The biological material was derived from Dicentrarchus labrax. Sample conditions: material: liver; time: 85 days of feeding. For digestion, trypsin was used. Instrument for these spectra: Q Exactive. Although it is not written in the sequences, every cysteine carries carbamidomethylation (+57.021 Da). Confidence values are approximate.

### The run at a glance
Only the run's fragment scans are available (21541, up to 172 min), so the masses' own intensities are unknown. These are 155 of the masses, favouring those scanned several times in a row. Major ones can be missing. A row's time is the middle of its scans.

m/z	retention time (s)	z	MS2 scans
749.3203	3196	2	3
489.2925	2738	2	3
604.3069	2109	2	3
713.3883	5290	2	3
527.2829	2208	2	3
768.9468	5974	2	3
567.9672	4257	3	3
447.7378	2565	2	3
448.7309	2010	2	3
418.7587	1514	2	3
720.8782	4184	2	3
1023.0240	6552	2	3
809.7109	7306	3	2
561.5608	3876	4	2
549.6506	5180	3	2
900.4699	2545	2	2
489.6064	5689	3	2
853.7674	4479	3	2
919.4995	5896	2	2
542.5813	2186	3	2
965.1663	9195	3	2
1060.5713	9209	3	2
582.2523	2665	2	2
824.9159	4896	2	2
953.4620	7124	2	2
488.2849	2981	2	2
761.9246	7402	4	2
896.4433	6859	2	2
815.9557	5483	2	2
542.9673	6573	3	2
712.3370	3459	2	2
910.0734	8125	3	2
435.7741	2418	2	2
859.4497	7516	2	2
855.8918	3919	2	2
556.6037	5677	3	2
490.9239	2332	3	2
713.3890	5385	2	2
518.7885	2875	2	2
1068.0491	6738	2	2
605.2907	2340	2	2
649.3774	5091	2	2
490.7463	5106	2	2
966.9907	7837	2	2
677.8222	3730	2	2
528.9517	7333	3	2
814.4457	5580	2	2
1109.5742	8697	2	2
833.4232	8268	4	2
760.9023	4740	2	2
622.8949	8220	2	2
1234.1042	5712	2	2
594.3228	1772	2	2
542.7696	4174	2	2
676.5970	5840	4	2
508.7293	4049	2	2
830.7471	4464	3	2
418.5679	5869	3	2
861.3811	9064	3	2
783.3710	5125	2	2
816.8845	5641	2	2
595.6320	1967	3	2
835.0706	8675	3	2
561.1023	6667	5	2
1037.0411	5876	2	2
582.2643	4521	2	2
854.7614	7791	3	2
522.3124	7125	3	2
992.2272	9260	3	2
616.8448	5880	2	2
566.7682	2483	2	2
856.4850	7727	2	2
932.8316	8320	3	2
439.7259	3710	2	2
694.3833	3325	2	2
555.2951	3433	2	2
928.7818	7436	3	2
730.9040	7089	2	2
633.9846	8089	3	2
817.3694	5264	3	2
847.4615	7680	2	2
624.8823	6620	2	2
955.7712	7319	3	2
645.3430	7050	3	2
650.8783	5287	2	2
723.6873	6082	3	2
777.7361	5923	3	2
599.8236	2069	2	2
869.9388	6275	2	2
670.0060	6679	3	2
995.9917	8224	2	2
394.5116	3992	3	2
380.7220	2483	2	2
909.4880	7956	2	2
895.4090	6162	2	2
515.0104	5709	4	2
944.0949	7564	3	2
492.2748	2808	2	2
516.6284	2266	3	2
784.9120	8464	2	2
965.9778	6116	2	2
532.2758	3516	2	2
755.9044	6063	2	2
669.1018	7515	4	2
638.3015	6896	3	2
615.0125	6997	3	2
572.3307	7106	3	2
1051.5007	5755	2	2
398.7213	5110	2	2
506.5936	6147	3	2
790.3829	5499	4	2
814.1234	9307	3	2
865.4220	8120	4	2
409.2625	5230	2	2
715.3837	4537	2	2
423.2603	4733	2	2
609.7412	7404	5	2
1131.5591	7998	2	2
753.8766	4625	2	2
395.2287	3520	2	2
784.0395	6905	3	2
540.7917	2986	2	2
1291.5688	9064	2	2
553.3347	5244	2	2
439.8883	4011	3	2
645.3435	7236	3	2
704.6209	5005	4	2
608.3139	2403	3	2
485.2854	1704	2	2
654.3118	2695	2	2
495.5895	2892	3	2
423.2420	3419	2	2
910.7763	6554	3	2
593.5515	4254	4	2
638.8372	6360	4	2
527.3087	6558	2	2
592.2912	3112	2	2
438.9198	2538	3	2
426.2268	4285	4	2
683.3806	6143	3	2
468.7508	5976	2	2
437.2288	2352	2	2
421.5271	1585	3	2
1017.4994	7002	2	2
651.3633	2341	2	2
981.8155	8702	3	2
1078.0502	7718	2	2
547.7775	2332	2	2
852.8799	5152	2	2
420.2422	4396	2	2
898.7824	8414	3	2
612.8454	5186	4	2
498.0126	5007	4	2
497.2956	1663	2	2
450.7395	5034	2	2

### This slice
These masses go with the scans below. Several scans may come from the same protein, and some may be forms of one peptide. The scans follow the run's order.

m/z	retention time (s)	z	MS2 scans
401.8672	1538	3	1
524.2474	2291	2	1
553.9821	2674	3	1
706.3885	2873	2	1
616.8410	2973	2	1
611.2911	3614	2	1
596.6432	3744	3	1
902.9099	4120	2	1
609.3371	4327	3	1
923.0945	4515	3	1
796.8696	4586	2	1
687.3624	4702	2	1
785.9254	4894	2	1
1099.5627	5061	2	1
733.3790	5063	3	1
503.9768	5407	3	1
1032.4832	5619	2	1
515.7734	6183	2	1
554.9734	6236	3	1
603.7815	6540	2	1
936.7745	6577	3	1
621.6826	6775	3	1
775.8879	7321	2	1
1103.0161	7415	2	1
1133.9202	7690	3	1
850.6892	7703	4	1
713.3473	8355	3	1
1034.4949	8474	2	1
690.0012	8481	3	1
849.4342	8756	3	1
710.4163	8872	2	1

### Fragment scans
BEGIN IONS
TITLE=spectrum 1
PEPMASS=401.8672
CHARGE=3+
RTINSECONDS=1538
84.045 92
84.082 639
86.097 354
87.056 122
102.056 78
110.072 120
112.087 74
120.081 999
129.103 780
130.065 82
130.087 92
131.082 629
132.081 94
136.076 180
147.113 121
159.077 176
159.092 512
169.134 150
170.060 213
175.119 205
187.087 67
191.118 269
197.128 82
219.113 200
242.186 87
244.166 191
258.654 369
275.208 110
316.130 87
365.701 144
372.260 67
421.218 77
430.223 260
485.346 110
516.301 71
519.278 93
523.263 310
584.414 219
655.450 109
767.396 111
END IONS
Interpretation: SAWEVDQGRR
Estimated confidence: 0.99
Source protein: Medium-chain specific acyl-CoA dehydrogenase, mitochondrial (A0A8C4IVG0)
Labelled peaks:
131.082 → a2
159.092 → Imm-W
258.654 → y4^2+
523.263 → y8^2+
430.223 → y7^2+
175.119 → y1
159.077 → b2
365.701 → y6^2+
84.045 → Imm-E-18
102.056 → Imm-E
421.218 → y7-18^2+
112.087 → Imm-R-17
516.301 → y4

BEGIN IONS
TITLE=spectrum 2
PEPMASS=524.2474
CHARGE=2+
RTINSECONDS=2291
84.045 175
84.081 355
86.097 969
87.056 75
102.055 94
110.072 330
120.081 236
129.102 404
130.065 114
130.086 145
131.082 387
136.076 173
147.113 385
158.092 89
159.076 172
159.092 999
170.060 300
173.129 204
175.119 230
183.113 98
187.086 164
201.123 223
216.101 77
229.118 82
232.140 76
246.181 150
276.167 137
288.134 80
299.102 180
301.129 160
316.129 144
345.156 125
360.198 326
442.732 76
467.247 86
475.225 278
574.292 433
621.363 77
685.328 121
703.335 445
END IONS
Against scan 1, the neutral mass is about 156.10 Da lighter. Shared peaks include that scan's b2 and y1. Shifted by that mass: scan 1's y4 to 360.198 (y3 here).
Interpretation: SAWEVDQGR
Estimated confidence: 0.99
Source protein: Medium-chain specific acyl-CoA dehydrogenase, mitochondrial (A0A8C4IVG0)
Labelled peaks:
159.092 → Imm-W
703.335 → y6
574.292 → y5
131.082 → a2
360.198 → y3
475.225 → y4
175.119 → y1
84.045 → Imm-E-18
159.076 → b2
345.156 → b3
685.328 → y6-18
102.055 → Imm-E
158.092 → y1-17
232.140 → y2

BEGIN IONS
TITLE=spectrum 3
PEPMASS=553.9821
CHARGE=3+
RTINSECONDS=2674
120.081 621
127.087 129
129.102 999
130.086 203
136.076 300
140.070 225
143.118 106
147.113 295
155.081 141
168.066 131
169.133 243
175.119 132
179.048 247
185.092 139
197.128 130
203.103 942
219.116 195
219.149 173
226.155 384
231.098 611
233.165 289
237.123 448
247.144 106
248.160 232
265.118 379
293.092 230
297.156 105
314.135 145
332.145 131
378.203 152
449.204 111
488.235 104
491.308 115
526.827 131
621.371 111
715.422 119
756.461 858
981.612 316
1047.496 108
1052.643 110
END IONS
Interpretation: TETYIAPKPQAVITK
Estimated confidence: 0.99
Source protein: MHC class Ia antigen (Dila-UA, G9BBU6)
Labelled peaks:
129.102 → y1-18
203.103 → a2
756.461 → y7
231.098 → b2
237.123 → TY-28 internal
226.155 → PK internal
265.118 → TY internal
981.612 → y9
136.076 → Imm-Y
147.113 → y1
248.160 → y2
130.086 → y1-17
378.203 → TYI internal
314.135 → b3-18
332.145 → b3
526.827 → y10^2+
715.422 → y13^2+
491.308 → y9^2+
621.371 → PKPQAV internal
1052.643 → y10
297.156 → PQA internal

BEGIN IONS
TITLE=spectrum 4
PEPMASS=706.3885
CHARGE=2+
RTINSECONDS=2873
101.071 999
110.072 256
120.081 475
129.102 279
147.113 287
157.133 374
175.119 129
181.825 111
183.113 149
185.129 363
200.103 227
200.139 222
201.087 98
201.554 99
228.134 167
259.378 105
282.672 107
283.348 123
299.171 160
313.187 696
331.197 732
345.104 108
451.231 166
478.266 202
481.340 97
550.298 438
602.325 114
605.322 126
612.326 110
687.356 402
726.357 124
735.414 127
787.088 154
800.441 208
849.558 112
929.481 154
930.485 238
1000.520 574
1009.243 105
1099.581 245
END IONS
Interpretation: LAQVAEIHFQQK
Estimated confidence: 0.99
Source protein: Erlin-1 (erlin1, A0A8C4DJ37)
Labelled peaks:
101.071 → Imm-Q
313.187 → b3
1000.520 → y8
120.081 → Imm-F
550.298 → y4
687.356 → y5
157.133 → a2
185.129 → b2
147.113 → y1
129.102 → y1-18
110.072 → Imm-H
1099.581 → y9
200.103 → AQ internal
200.139 → QV-28 internal
800.441 → y6
228.134 → QV internal
451.231 → AEIH internal
299.171 → AQV internal
929.481 → y7
605.322 → y10-18^2+
201.087 → AE internal

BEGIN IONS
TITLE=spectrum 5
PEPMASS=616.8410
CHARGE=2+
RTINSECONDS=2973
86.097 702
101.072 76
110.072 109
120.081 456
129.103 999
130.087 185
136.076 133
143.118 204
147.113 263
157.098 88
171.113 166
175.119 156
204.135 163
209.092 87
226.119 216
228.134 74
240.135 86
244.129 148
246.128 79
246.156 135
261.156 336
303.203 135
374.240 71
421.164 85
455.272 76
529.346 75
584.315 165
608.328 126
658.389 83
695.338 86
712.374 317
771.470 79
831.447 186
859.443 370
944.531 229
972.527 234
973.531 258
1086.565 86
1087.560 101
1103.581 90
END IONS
Interpretation: RQGLEQFLNK
Estimated confidence: 0.99
Source protein: Sorting nexin-3 (snx3, A0A8C4HRL8)
Labelled peaks:
129.103 → y1-18
86.097 → Imm-L/I
120.081 → Imm-F
859.443 → b7
261.156 → y2
712.374 → b6
147.113 → y1
973.531 → b8 M+1
972.527 → b8
944.531 → a8
143.118 → GL-28 internal
831.447 → a7
130.087 → y1-17
171.113 → GL internal
584.315 → b5
244.129 → y2-17
608.328 → p-17^2+
1087.560 → b9 M+1
1086.565 → b9
455.272 → b4
101.072 → Imm-Q
228.134 → LN internal
374.240 → y3

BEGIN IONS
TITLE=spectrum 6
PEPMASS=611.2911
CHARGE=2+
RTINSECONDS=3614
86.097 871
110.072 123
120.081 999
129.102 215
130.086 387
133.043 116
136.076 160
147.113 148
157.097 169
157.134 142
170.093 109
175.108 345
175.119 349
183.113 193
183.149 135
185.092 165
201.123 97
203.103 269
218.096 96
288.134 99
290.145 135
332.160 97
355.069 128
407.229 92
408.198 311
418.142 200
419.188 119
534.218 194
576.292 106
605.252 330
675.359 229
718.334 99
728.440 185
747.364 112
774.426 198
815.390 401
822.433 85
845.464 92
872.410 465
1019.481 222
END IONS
Interpretation: TTFGPLADEDR
Estimated confidence: 0.99
Source protein: NADH dehydrogenase [ubiquinone] flavoprotein 1, mitochondrial (ndufv1, A0A8C4F925)
Labelled peaks:
120.081 → Imm-F
86.097 → Imm-L/I
872.410 → y8
815.390 → y7
175.119 → y1
175.108 → a2
605.252 → y5
408.198 → y7^2+
203.103 → b2
1019.481 → y9
534.218 → y4
185.092 → b2-18
290.145 → y2
419.188 → y3
718.334 → y6
332.160 → b3-18

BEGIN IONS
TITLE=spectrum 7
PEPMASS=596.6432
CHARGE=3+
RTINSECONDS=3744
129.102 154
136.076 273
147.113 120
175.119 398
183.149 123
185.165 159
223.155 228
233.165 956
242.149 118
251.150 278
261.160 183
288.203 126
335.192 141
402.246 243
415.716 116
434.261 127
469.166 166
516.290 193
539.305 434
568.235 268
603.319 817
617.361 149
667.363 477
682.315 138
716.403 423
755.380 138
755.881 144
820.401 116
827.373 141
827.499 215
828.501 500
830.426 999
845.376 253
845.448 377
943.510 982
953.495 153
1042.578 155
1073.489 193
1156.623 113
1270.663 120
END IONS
Interpretation: FLQENNVLYQHNLR
Estimated confidence: 0.99
Source protein: Signal transducer and activator of transcription (stat3, A0A8C4HUY8)
Labelled peaks:
830.426 → y6
943.510 → y7
233.165 → a2
667.363 → y5
539.305 → y4
175.119 → y1
136.076 → Imm-Y
402.246 → y3
261.160 → b2
1042.578 → y8
755.881 → y12-18^2+ M+1
755.380 → y12-18^2+
288.203 → y2
1270.663 → y10
242.149 → LQ internal
415.716 → y6^2+
1156.623 → y9
Further peaks fit a co-eluting peptide: LASAHDSYVEISNNLR, 3+, precursor 596.97. Ions: y4 516.290, y5 603.319, b7 682.315, y6 716.403, b8 845.376, y7 845.448, b10 1073.489

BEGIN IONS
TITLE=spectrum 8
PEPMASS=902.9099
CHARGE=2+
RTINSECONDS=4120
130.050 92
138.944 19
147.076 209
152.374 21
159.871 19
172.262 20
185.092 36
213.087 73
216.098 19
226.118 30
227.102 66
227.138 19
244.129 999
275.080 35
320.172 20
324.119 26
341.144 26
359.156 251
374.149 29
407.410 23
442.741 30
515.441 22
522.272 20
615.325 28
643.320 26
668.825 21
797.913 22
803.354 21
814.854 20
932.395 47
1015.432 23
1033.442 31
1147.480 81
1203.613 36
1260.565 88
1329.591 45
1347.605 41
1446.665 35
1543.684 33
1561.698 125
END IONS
Interpretation: ISHTGFCETNLSVDPQ
Estimated confidence: 0.99
Source protein: Plasma retinol-binding protein II (RETB1, E6ZHA0)
Labelled peaks:
244.129 → y2
359.156 → y3
147.076 → y1
1561.698 → b14
130.050 → y1-17
1260.565 → b11
1147.480 → b10
213.087 → DP internal
227.102 → y2-17
932.395 → b8
1329.591 → b12-18
1347.605 → b12
185.092 → DP-28 internal
1446.665 → b13
1543.684 → b14-18
1033.442 → b9
226.118 → y2-18
615.325 → a6
341.144 → y3-18
643.320 → b6
1015.432 → b9-18
803.354 → b7
320.172 → b3-18
216.098 → TN internal

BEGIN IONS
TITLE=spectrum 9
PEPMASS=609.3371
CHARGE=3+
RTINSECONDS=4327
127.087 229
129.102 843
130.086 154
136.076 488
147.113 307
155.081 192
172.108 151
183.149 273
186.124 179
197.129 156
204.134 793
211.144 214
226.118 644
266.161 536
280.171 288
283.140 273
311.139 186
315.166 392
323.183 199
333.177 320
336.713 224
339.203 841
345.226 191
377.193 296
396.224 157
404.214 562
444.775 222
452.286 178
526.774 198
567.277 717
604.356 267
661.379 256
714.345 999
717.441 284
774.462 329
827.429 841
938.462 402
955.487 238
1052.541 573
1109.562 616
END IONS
Interpretation: HKPLQIGPQLFYAEGK
Estimated confidence: 0.99
Source protein: Amine oxidase (aoc2, A0A8C4DNA7)
Labelled peaks:
714.345 → y6
129.102 → y1-18
339.203 → PLQ internal
827.429 → y7
204.134 → y2
567.277 → y5
226.118 → PQ internal
1109.562 → y10
1052.541 → y9
404.214 → y4
266.161 → b2
136.076 → Imm-Y
938.462 → y8-17
315.166 → y3-18
774.462 → b7
333.177 → y3
147.113 → y1
717.441 → b6
183.149 → PL-28 internal
283.140 → GPQ internal
604.356 → b5
955.487 → y8
127.087 → GP-28 internal
211.144 → PL internal
526.774 → y9^2+
155.081 → GP internal
311.139 → FY internal
186.124 → y2-18
452.286 → PLQI internal
396.224 → QIGP internal
130.086 → y1-17

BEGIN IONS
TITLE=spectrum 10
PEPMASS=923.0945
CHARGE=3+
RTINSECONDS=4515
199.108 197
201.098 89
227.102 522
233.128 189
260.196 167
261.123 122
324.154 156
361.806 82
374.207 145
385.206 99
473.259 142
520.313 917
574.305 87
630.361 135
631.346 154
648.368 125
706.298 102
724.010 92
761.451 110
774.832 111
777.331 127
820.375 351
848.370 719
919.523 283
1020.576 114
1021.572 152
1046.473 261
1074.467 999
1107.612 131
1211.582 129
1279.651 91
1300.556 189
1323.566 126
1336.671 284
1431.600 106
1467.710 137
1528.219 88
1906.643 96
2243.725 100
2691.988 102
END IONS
Interpretation: YCRPEAAPEPEMGGDSTGTIQPYLK
Estimated confidence: 0.99
Source protein: Signal transducer and activator of transcription (stat3, A0A8C4HUY8)
Labelled peaks:
1074.467 → b9
520.313 → y4
848.370 → b7
227.102 → PE internal
820.375 → a7
1336.671 → y13
919.523 → y8
1046.473 → a9
199.108 → PE-28 internal
1300.556 → b11
233.128 → PY-28 internal
260.196 → y2
324.154 → PEP internal
631.346 → y5-17
374.207 → PYL internal
1467.710 → y14
1107.612 → y10
777.331 → b6
648.368 → y5
261.123 → PY internal
1020.576 → y9
761.451 → y6
1431.600 → b12
706.298 → b5
1279.651 → y12

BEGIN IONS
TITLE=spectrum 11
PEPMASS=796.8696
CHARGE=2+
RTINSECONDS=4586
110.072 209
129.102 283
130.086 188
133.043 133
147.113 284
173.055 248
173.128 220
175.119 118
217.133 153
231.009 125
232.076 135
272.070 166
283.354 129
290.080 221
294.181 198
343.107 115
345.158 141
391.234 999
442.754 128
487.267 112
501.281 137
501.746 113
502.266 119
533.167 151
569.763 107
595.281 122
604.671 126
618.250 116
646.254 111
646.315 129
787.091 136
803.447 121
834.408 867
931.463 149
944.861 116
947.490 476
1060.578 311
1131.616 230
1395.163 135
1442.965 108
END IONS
Interpretation: GDECALLNNSQPFK
Estimated confidence: 0.99
Source protein: Plectin b (plecb, A0A8C4DZ82)
Labelled peaks:
391.234 → y3
834.408 → y7
947.490 → y8
1060.578 → y9
147.113 → y1
129.102 → y1-18
173.055 → b2
1131.616 → y10
290.080 → EC internal
294.181 → y2
130.086 → y1-17
272.070 → EC-18 internal
533.167 → b5
345.158 → CAL internal
501.281 → y4-18
232.076 → CA internal
133.043 → Imm-C(cam)
502.266 → y4-17
646.254 → b6

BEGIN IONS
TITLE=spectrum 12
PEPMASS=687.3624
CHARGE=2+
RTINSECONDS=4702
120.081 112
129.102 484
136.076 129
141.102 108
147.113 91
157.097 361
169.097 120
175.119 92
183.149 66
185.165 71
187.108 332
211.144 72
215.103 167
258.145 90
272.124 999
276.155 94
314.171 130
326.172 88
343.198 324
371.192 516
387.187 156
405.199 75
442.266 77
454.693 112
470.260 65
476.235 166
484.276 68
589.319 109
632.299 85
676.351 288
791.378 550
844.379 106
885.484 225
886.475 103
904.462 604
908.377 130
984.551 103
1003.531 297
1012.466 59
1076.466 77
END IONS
Interpretation: unknown

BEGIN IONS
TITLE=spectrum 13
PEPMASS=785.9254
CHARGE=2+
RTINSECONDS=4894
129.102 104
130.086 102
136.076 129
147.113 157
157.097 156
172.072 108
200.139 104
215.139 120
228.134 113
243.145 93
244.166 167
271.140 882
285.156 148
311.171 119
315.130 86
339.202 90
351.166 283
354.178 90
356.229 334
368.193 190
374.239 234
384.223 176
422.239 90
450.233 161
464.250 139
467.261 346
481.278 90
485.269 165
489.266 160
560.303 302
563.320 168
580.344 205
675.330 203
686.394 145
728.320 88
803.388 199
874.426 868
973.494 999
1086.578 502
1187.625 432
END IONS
Interpretation: VGNLTIVAQDADNLK
Estimated confidence: 0.99
Source protein: Aspartate aminotransferase (got1, A0A8C4F7F1)
Labelled peaks:
973.494 → y9
271.140 → b3
874.426 → y8
1086.578 → y10
1187.625 → y11
467.261 → b5-18
356.229 → y3-18
560.303 → y5
374.239 → y3
580.344 → b6-18
675.330 → y6
803.388 → y7
384.223 → b4
485.269 → b5
489.266 → y4
147.113 → y1
157.097 → b2
285.156 → GNL internal
215.139 → LT internal
228.134 → NL internal
172.072 → GN internal
200.139 → NL-28 internal
129.102 → a2
130.086 → y1-17
243.145 → a3
315.130 → AQD internal

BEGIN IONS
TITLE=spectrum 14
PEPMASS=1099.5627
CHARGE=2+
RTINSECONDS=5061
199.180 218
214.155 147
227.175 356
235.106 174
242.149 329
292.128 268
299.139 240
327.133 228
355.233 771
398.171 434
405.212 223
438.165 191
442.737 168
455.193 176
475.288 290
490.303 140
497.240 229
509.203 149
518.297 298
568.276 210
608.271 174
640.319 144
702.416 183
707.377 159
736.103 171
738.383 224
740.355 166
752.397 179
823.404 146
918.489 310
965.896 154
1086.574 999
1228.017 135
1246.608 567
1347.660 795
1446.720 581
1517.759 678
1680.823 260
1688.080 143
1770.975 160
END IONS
Interpretation: ILQYYAVTCPASEQVQTVK
Estimated confidence: 0.99
Source protein: Myosin Ic, paralog b (LOC127361914, A0A8C4EQU7)
Labelled peaks:
1086.574 → y10
1347.660 → y12
355.233 → b3
1517.759 → y14
1446.720 → y13
1246.608 → y11
398.171 → YYA internal
227.175 → b2
242.149 → LQ internal
918.489 → y8
518.297 → b4
475.288 → y4
292.128 → QY internal
1680.823 → y15
299.139 → YY-28 internal
497.240 → YYAV internal
327.133 → YY internal
405.212 → LQY internal
199.180 → a2
568.276 → LQYY internal
702.416 → y6
752.397 → b6
455.193 → QYY internal
235.106 → YA internal
214.155 → LQ-28 internal
490.303 → a4

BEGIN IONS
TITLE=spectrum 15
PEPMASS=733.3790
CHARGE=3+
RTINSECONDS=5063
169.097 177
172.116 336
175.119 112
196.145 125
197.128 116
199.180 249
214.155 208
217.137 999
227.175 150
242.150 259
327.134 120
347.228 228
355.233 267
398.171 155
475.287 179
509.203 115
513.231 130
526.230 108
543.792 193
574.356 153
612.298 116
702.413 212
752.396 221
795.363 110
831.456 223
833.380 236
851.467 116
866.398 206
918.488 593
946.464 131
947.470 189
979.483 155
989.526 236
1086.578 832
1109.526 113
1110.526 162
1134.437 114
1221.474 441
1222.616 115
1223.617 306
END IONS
The same neutral mass as scan 14, in a different charge state and at about the same time. Shared peaks include that scan's b2, b3, b6, y4, y6, y8 and y10.
Interpretation: ILQYYAVTCPASEQVQTVK
Estimated confidence: 0.99
Source protein: Myosin Ic, paralog b (LOC127361914, A0A8C4EQU7)
Labelled peaks:
1086.578 → y10
918.488 → y8
355.233 → b3
242.150 → LQ internal
199.180 → a2
989.526 → y9
347.228 → y3
831.456 → y7
752.396 → b6
702.413 → y6
214.155 → LQ-28 internal
543.792 → y10^2+
475.287 → y4
169.097 → PA internal
398.171 → YYA internal
574.356 → y5
227.175 → b2
513.231 → PASEQ internal
327.134 → YY internal
851.467 → b7
612.298 → PASEQV internal
526.230 → QYYA internal

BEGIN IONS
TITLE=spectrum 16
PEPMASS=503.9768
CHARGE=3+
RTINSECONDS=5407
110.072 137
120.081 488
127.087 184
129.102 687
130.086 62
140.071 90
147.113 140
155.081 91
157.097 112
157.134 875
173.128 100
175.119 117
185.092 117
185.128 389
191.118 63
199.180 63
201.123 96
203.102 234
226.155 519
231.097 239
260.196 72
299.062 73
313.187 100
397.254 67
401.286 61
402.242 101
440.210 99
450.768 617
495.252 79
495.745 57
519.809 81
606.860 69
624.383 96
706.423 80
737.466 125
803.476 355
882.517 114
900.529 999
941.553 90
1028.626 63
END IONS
Interpretation: ALLSPKPPGTFLLR
Estimated confidence: 0.99
Source protein: Signal transducer and activator of transcription (stat3, A0A8C4HUY8)
Labelled peaks:
900.529 → y8
157.134 → a2
450.768 → y8^2+
226.155 → PK internal
120.081 → Imm-F
185.128 → b2
803.476 → y7
127.087 → PG-28 internal
175.119 → y1
185.092 → SP internal
882.517 → y8-18
157.097 → SP-28 internal
402.242 → y7^2+
313.187 → SPK internal
173.128 → LS-28 internal
201.123 → LS internal
155.081 → PG internal
706.423 → y6
606.860 → y11^2+
1028.626 → y9
401.286 → y3
Further peaks fit a co-eluting peptide: TEIAGPGFINIHLK, 3+, precursor 503.95. Ions: y1 147.113, b2 231.097, y2 260.196, y3 397.254, y5 624.383, y6 737.466, y8 941.553

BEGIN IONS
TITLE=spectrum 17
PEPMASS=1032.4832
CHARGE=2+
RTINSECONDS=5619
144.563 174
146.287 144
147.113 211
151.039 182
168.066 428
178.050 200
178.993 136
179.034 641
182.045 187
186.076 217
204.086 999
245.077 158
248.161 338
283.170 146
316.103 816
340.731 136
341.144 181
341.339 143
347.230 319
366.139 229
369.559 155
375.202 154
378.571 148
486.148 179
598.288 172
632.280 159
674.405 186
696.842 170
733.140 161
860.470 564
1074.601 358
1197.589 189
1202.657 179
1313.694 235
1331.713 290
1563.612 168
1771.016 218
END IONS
Interpretation: SGDDETQEQTIADDLVVTK
Estimated confidence: 0.90
Source protein: Proliferation-associated 2G4, b (A0A8C4EVF4)
Labelled peaks:
860.470 → y8
1074.601 → y10
248.161 → y2
347.230 → y3
1331.713 → y12
1313.694 → y12-18
147.113 → y1
674.405 → y6
1202.657 → y11
486.148 → b5-18

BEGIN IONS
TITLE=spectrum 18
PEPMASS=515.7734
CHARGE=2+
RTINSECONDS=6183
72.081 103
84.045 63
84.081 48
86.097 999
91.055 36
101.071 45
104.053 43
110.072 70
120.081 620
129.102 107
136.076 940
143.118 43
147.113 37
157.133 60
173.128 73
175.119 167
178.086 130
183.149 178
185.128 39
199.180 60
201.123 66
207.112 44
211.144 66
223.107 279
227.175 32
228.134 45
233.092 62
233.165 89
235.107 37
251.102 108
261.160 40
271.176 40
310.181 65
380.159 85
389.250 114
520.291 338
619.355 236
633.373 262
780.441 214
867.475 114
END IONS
Interpretation: YSFLMTLR
Estimated confidence: 0.99
Source protein: Myosin Ic, paralog b (LOC127361914, A0A8C4EQU7)
Labelled peaks:
86.097 → Imm-L/I
136.076 → Imm-Y
120.081 → Imm-F
520.291 → y4
223.107 → a2
633.373 → y5
780.441 → y6
175.119 → y1
867.475 → y7
389.250 → y3
251.102 → b2
233.165 → FL-28 internal
380.159 → b3-18
233.092 → b2-18
207.112 → SF-28 internal
104.053 → Imm-M
261.160 → FL internal
271.176 → y2-17
235.107 → SF internal

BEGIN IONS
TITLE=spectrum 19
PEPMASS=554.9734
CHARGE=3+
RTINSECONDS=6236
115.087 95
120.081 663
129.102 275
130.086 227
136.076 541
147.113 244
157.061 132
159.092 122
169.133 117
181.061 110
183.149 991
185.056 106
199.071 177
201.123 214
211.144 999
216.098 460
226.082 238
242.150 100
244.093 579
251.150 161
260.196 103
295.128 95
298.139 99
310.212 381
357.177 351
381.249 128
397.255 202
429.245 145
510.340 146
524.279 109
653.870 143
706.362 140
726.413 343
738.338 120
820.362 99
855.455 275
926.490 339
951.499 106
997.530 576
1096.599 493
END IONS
Interpretation: NELPIVAAESELHLK
Estimated confidence: 0.99
Source protein: SHC (Src homology 2 domain containing) transforming protein 2 (shc2, A0A8C4DHE1)
Labelled peaks:
211.144 → LP internal
183.149 → LP-28 internal
244.093 → b2
997.530 → y9
1096.599 → y10
216.098 → a2
310.212 → PIV internal
357.177 → b3
726.413 → y6
926.490 → y8
129.102 → y1-18
855.455 → y7
147.113 → y1
226.082 → b2-18
130.086 → y1-17
397.255 → y3
251.150 → LH internal
510.340 → y4
653.870 → y12^2+
381.249 → PIVA internal
260.196 → y2
242.150 → VAA internal

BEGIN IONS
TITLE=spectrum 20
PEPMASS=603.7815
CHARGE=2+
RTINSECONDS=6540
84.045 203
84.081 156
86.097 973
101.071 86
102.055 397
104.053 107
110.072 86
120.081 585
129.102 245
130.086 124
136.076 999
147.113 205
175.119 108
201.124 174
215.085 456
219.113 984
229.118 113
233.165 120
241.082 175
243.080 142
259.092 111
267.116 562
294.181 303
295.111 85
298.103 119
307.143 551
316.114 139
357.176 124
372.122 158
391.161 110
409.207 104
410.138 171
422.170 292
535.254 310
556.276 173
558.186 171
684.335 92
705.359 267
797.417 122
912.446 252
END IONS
Interpretation: YMDIQFDFK
Estimated confidence: 0.99
Source protein: Myosin Ic, paralog b (LOC127361914, A0A8C4EQU7)
Labelled peaks:
136.076 → Imm-Y
86.097 → Imm-L/I
120.081 → Imm-F
267.116 → a2
294.181 → y2
912.446 → y7
129.102 → y1-18
147.113 → y1
84.045 → Imm-Q-17
201.124 → DI-28 internal
556.276 → y4
410.138 → b3
84.081 → Imm-K-17
130.086 → y1-17
357.176 → DIQ internal
797.417 → y6
229.118 → DI internal
391.161 → QFD internal
104.053 → Imm-M
409.207 → y3
684.335 → y5
101.071 → Imm-Q
295.111 → b2

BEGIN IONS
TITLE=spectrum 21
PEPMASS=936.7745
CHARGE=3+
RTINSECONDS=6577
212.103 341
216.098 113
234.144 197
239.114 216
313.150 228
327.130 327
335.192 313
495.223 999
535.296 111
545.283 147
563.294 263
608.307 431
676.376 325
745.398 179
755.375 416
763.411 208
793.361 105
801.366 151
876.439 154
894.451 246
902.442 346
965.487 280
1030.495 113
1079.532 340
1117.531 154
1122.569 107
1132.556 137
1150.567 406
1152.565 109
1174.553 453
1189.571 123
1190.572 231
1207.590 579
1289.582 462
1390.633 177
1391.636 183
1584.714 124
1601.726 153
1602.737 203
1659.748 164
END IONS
Interpretation: no confident match

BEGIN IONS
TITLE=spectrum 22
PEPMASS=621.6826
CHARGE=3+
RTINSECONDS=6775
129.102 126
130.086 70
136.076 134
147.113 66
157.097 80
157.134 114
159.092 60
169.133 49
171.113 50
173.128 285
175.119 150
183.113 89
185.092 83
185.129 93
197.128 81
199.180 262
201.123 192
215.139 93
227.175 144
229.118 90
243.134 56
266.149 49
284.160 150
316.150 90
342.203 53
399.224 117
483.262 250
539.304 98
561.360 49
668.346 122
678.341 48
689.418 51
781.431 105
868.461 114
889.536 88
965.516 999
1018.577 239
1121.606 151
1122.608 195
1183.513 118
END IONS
Interpretation: no confident match

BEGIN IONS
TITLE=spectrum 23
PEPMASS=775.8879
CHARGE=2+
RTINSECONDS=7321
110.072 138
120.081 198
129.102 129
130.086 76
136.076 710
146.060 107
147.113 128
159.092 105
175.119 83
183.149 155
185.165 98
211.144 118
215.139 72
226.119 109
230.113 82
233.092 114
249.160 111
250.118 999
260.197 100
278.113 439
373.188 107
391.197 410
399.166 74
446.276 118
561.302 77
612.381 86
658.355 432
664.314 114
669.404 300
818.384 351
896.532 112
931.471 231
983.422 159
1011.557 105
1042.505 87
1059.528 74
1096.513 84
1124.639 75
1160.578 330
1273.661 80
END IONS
Interpretation: NYLTQICPDWLK
Estimated confidence: 0.99
Source protein: MHC class Ia antigen (Dila-UA, G9BBU6)
Labelled peaks:
250.118 → a2
136.076 → Imm-Y
278.113 → b2
658.355 → y5
391.197 → b3
818.384 → y6
1160.578 → y9
931.471 → y7
129.102 → y1-18
147.113 → y1
446.276 → y3
373.188 → b3-18
159.092 → Imm-W
260.197 → y2
1042.505 → y8-17
230.113 → TQ internal
1273.661 → y10
561.302 → y4
130.086 → y1-17
1059.528 → y8
399.166 → PDW internal
215.139 → LT internal

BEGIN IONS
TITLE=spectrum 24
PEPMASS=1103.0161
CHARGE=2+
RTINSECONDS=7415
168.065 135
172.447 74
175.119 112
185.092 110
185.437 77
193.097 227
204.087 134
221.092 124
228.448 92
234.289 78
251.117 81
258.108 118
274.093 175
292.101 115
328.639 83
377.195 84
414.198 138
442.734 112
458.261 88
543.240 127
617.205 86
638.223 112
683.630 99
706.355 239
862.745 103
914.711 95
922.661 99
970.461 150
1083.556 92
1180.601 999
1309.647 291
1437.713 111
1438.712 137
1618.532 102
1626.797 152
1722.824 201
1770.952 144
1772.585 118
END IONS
Interpretation: GYFDPSTQEPLTYSELMAR
Estimated confidence: 0.99
Source protein: Plectin b (plecb, A0A8C4DZ82)
Labelled peaks:
1180.601 → y10
1309.647 → y11
706.355 → y6
193.097 → a2
1722.824 → y15
970.461 → y8
414.198 → PSTQ internal
1438.712 → y12 M+1
543.240 → PSTQE internal
221.092 → b2
258.108 → QE internal
175.119 → y1
1437.713 → y12
185.092 → PS internal
1083.556 → y9
377.195 → y3

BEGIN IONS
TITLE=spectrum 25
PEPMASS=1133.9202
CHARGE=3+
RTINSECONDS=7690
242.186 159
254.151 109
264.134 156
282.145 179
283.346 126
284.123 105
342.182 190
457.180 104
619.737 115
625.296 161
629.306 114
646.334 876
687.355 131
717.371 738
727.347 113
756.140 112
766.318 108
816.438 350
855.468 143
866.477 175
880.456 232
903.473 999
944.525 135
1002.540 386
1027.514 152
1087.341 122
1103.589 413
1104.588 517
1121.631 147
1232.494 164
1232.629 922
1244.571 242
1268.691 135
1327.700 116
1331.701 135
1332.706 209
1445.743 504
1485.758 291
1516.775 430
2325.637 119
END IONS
Interpretation: LKPPFPADVGVFGCPTTVANVETVSVAPTICR
Estimated confidence: 0.90
Source protein: NADH dehydrogenase [ubiquinone] flavoprotein 1, mitochondrial (ndufv1, A0A8C4F925)
Labelled peaks:
903.473 → y8
1232.629 → y11
646.334 → y5
717.371 → y6
1104.588 → y10 M+1
1445.743 → y13
1516.775 → y14
1103.589 → y10
1002.540 → y9
816.438 → y7
1485.758 → b14
1332.706 → y12 M+1
342.182 → PPF internal
866.477 → b8
625.296 → PPFPAD internal
242.186 → b2
1121.631 → b11
1331.701 → y12
629.306 → y5-17
284.123 → PAD internal

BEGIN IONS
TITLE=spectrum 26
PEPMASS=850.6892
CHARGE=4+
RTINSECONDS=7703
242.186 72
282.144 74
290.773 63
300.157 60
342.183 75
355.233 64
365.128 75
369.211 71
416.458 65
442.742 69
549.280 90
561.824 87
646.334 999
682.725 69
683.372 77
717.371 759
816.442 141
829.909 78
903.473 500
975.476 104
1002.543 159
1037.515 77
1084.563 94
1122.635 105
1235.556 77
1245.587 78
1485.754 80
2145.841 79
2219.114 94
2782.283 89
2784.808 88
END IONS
Same neutral mass as scan 25, at another charge and at about the same time. Shared peaks include scan 25's b2, b14, y5, y6, y7, y8 and y9.
Interpretation: LKPPFPADVGVFGCPTTVANVETVSVAPTICR
Estimated confidence: 0.90
Source protein: NADH dehydrogenase [ubiquinone] flavoprotein 1, mitochondrial (ndufv1, A0A8C4F925)
Labelled peaks:
646.334 → y5
717.371 → y6
903.473 → y8
1002.543 → y9
816.442 → y7
1084.563 → b21^2+
549.280 → y4
1485.754 → b14
342.183 → PPF internal
365.128 → FGC internal
282.144 → PTT-18 internal
242.186 → b2
369.211 → VAPT internal
300.157 → PTT internal

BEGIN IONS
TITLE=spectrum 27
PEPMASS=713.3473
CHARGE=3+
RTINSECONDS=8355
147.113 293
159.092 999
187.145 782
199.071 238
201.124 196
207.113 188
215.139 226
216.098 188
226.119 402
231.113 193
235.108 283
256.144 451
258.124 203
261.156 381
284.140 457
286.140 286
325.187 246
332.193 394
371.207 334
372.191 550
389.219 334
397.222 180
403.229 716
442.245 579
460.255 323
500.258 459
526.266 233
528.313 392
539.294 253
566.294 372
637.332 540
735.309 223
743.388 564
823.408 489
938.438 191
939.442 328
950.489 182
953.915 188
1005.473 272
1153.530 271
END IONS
Interpretation: QFLAPWIESQDWAYAANK
Estimated confidence: 0.99
Source protein: Signal transducer and activator of transcription (stat3, A0A8C4HUY8)
Labelled peaks:
159.092 → Imm-W
403.229 → y4
442.245 → b4-18
743.388 → b6
372.191 → b3-17
637.332 → y6
823.408 → y7
284.140 → PW internal
256.144 → PW-28 internal
332.193 → y3
261.156 → y2
566.294 → y5
389.219 → b3
371.207 → b3-18
460.255 → b4
147.113 → y1
235.108 → AY internal
1153.530 → y10
539.294 → b5-18
526.266 → PWIE internal
258.124 → b2-18
938.438 → y8
207.113 → AY-28 internal
216.098 → SQ internal
397.222 → PWI internal

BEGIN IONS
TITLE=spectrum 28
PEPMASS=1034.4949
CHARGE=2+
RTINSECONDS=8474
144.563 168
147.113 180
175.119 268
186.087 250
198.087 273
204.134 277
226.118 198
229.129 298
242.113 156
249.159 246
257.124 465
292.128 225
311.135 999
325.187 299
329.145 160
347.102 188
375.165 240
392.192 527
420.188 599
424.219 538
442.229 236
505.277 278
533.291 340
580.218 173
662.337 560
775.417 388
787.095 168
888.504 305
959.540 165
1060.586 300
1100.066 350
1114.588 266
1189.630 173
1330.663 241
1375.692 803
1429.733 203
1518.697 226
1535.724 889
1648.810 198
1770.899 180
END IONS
Interpretation: GAGAYICGEETALIESLEGK
Estimated confidence: 0.99
Source protein: NADH dehydrogenase [ubiquinone] flavoprotein 1, mitochondrial (ndufv1, A0A8C4F925)
Labelled peaks:
1375.692 → y13
420.188 → b5
662.337 → y6
392.192 → a5
257.124 → b4
775.417 → y7
533.291 → y5
888.504 → y8
1060.586 → y10
229.129 → a4
204.134 → y2
186.087 → b3
1518.697 → y14-17
292.128 → GAY internal
1648.810 → y15
347.102 → CGE internal
147.113 → y1
1189.630 → y11
959.540 → y9

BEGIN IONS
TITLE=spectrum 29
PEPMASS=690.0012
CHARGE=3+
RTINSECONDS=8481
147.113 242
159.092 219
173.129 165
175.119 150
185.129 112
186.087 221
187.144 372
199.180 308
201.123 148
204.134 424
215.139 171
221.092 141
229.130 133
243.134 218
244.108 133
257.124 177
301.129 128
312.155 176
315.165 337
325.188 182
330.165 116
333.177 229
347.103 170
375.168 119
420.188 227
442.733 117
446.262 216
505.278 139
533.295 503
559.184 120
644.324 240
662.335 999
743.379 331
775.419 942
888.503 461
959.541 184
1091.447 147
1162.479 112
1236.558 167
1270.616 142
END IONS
The same neutral mass as scan 28, at another charge and at about the same time. Shared peaks include scan 28's b5, y1, y2, y5, y6, y7, y8 and y9.
Interpretation: GAGAYICGEETALIESLEGK
Estimated confidence: 0.99
Source protein: NADH dehydrogenase [ubiquinone] flavoprotein 1, mitochondrial (ndufv1, A0A8C4F925)
Labelled peaks:
662.335 → y6
775.419 → y7
533.295 → y5
888.503 → y8
204.134 → y2
315.165 → y3-18
147.113 → y1
644.324 → y6-18
333.177 → y3
420.188 → b5
186.087 → b3
243.134 → IE internal
446.262 → y4
959.541 → y9
257.124 → b4
312.155 → IES-18 internal
215.139 → IE-28 internal
347.103 → CGE internal
173.129 → SL-28 internal
201.123 → SL internal
1091.447 → b11-18
229.130 → a4
330.165 → IES internal
185.129 → AL internal
1162.479 → b12-18

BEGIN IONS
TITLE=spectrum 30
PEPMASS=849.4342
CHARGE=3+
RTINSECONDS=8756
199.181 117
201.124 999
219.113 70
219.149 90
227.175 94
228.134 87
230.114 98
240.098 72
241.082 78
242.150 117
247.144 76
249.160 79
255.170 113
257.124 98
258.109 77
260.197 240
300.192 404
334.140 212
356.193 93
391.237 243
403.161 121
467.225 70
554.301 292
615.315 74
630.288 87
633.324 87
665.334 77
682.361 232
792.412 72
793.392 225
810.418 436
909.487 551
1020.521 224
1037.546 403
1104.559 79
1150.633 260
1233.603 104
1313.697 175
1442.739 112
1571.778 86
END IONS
Interpretation: SLVFADLTQEEYLQVQQYMLK
Estimated confidence: 0.99
Source protein: Amine oxidase (aoc2, A0A8C4DNA7)
Labelled peaks:
201.124 → b2
909.487 → y7
810.418 → y6
300.192 → b3
1037.546 → y8
554.301 → y4
1150.633 → y9
391.237 → y3
260.197 → y2
682.361 → y5
793.392 → y6-17
1020.521 → y8-17
334.140 → FAD internal
1313.697 → y10
242.150 → LQ internal
1442.739 → y11
1233.603 → b11
230.114 → TQ internal
257.124 → QQ internal
356.193 → QVQ internal
219.149 → VF-28 internal
633.324 → b6
228.134 → QV internal
1571.778 → y12
1104.559 → b10
258.109 → QE internal
665.334 → y5-17
247.144 → VF internal
615.315 → b6-18
240.098 → QE-18 internal
219.113 → FA internal

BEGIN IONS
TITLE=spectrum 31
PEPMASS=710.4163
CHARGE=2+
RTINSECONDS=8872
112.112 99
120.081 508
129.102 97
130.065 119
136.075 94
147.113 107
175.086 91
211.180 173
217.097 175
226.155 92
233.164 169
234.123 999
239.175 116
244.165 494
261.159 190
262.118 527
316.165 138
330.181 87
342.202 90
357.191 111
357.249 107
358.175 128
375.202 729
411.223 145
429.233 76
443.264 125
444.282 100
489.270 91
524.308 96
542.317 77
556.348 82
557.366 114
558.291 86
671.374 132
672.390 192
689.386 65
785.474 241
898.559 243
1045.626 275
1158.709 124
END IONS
Interpretation: NFLFLIDLSLPK
Estimated confidence: 0.99
Source protein: Amine oxidase (aoc2, A0A8C4DNA7)
Labelled peaks:
234.123 → a2
375.202 → b3
262.118 → b2
120.081 → Imm-F
244.165 → y2
1045.626 → y9
898.559 → y8
785.474 → y7
672.390 → y6
261.159 → FL internal
233.164 → FL-28 internal
358.175 → b3-17
1158.709 → y10
557.366 → y5
357.191 → b3-18
357.249 → y3
147.113 → y1
444.282 → y4
129.102 → y1-18
226.155 → y2-18
489.270 → FLID internal
342.202 → LID internal
429.233 → IDLS internal

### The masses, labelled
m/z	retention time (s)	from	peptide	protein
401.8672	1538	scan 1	SAWEVDQGRR	Medium-chain specific acyl-CoA dehydrogenase, mitochondrial (A0A8C4IVG0)
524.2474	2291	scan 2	SAWEVDQGR	Medium-chain specific acyl-CoA dehydrogenase, mitochondrial (A0A8C4IVG0)
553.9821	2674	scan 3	TETYIAPKPQAVITK	Dila-UA
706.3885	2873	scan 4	LAQVAEIHFQQK	erlin1
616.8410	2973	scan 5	RQGLEQFLNK	snx3
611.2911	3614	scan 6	TTFGPLADEDR	ndufv1
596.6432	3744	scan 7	FLQENNVLYQHNLR	stat3
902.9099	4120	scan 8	ISHTGFCETNLSVDPQ	RETB1
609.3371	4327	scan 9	HKPLQIGPQLFYAEGK	aoc2
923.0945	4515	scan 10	YCRPEAAPEPEMGGDSTGTIQPYLK	stat3
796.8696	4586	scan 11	GDECALLNNSQPFK	plecb
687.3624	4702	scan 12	unknown	-
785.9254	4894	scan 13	VGNLTIVAQDADNLK	got1
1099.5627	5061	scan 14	ILQYYAVTCPASEQVQTVK	Myosin Ic, paralog b (A0A8C4EQU7)
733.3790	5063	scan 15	ILQYYAVTCPASEQVQTVK	Myosin Ic, paralog b (A0A8C4EQU7)
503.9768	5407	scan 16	ALLSPKPPGTFLLR	stat3
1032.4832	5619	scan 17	SGDDETQEQTIADDLVVTK	Proliferation-associated 2G4, b (A0A8C4EVF4)
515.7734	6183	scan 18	YSFLMTLR	Myosin Ic, paralog b (A0A8C4EQU7)
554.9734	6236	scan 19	NELPIVAAESELHLK	shc2
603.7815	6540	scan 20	YMDIQFDFK	Myosin Ic, paralog b (A0A8C4EQU7)
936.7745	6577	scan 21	unknown	-
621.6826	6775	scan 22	unknown	-
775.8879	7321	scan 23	NYLTQICPDWLK	Dila-UA
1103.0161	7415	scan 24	GYFDPSTQEPLTYSELMAR	plecb
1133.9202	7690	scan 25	LKPPFPADVGVFGCPTTVANVETVSVAPTICR	ndufv1
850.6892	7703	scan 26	LKPPFPADVGVFGCPTTVANVETVSVAPTICR	ndufv1
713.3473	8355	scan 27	QFLAPWIESQDWAYAANK	stat3
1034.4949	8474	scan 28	GAGAYICGEETALIESLEGK	ndufv1
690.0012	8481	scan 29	GAGAYICGEETALIESLEGK	ndufv1
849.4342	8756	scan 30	SLVFADLTQEEYLQVQQYMLK	aoc2
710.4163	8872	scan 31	NFLFLIDLSLPK	aoc2

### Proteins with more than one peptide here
- Scans 1 and 2: 2 peptides of Medium-chain specific acyl-CoA dehydrogenase, mitochondrial (A0A8C4IVG0). These scans cover residues 349-358 of its 430 residues.
- Scans 3 and 23: 2 peptides of MHC class Ia antigen (Dila-UA, G9BBU6). These scans cover residues 148-162 and 177-188 of its 355 residues.
- Scans 6, 25, 26, 28 and 29: 3 peptides of NADH dehydrogenase [ubiquinone] flavoprotein 1, mitochondrial (ndufv1, A0A8C4F925). These scans cover residues 41-51, 211-230 and 236-267 of its 472 residues.
- Scans 7, 10, 16 and 27: 4 peptides of Signal transducer and activator of transcription (stat3, A0A8C4HUY8). These scans cover residues 32-49, 71-84, 597-610 and 687-711 of its 764 residues.
- Scans 9, 30 and 31: 3 peptides of Amine oxidase (aoc2, A0A8C4DNA7). These scans cover residues 50-70, 87-98 and 293-308 of its 754 residues.
- Scans 11 and 24: 2 peptides of Plectin b (plecb, A0A8C4DZ82). These scans cover residues 1964-1977 and 3984-4002 of its 5660 residues.
- Scans 14, 15, 18 and 20: 3 peptides of Myosin Ic, paralog b (LOC127361914, A0A8C4EQU7). These scans cover residues 160-178, 208-216 and 817-824 of its 1066 residues.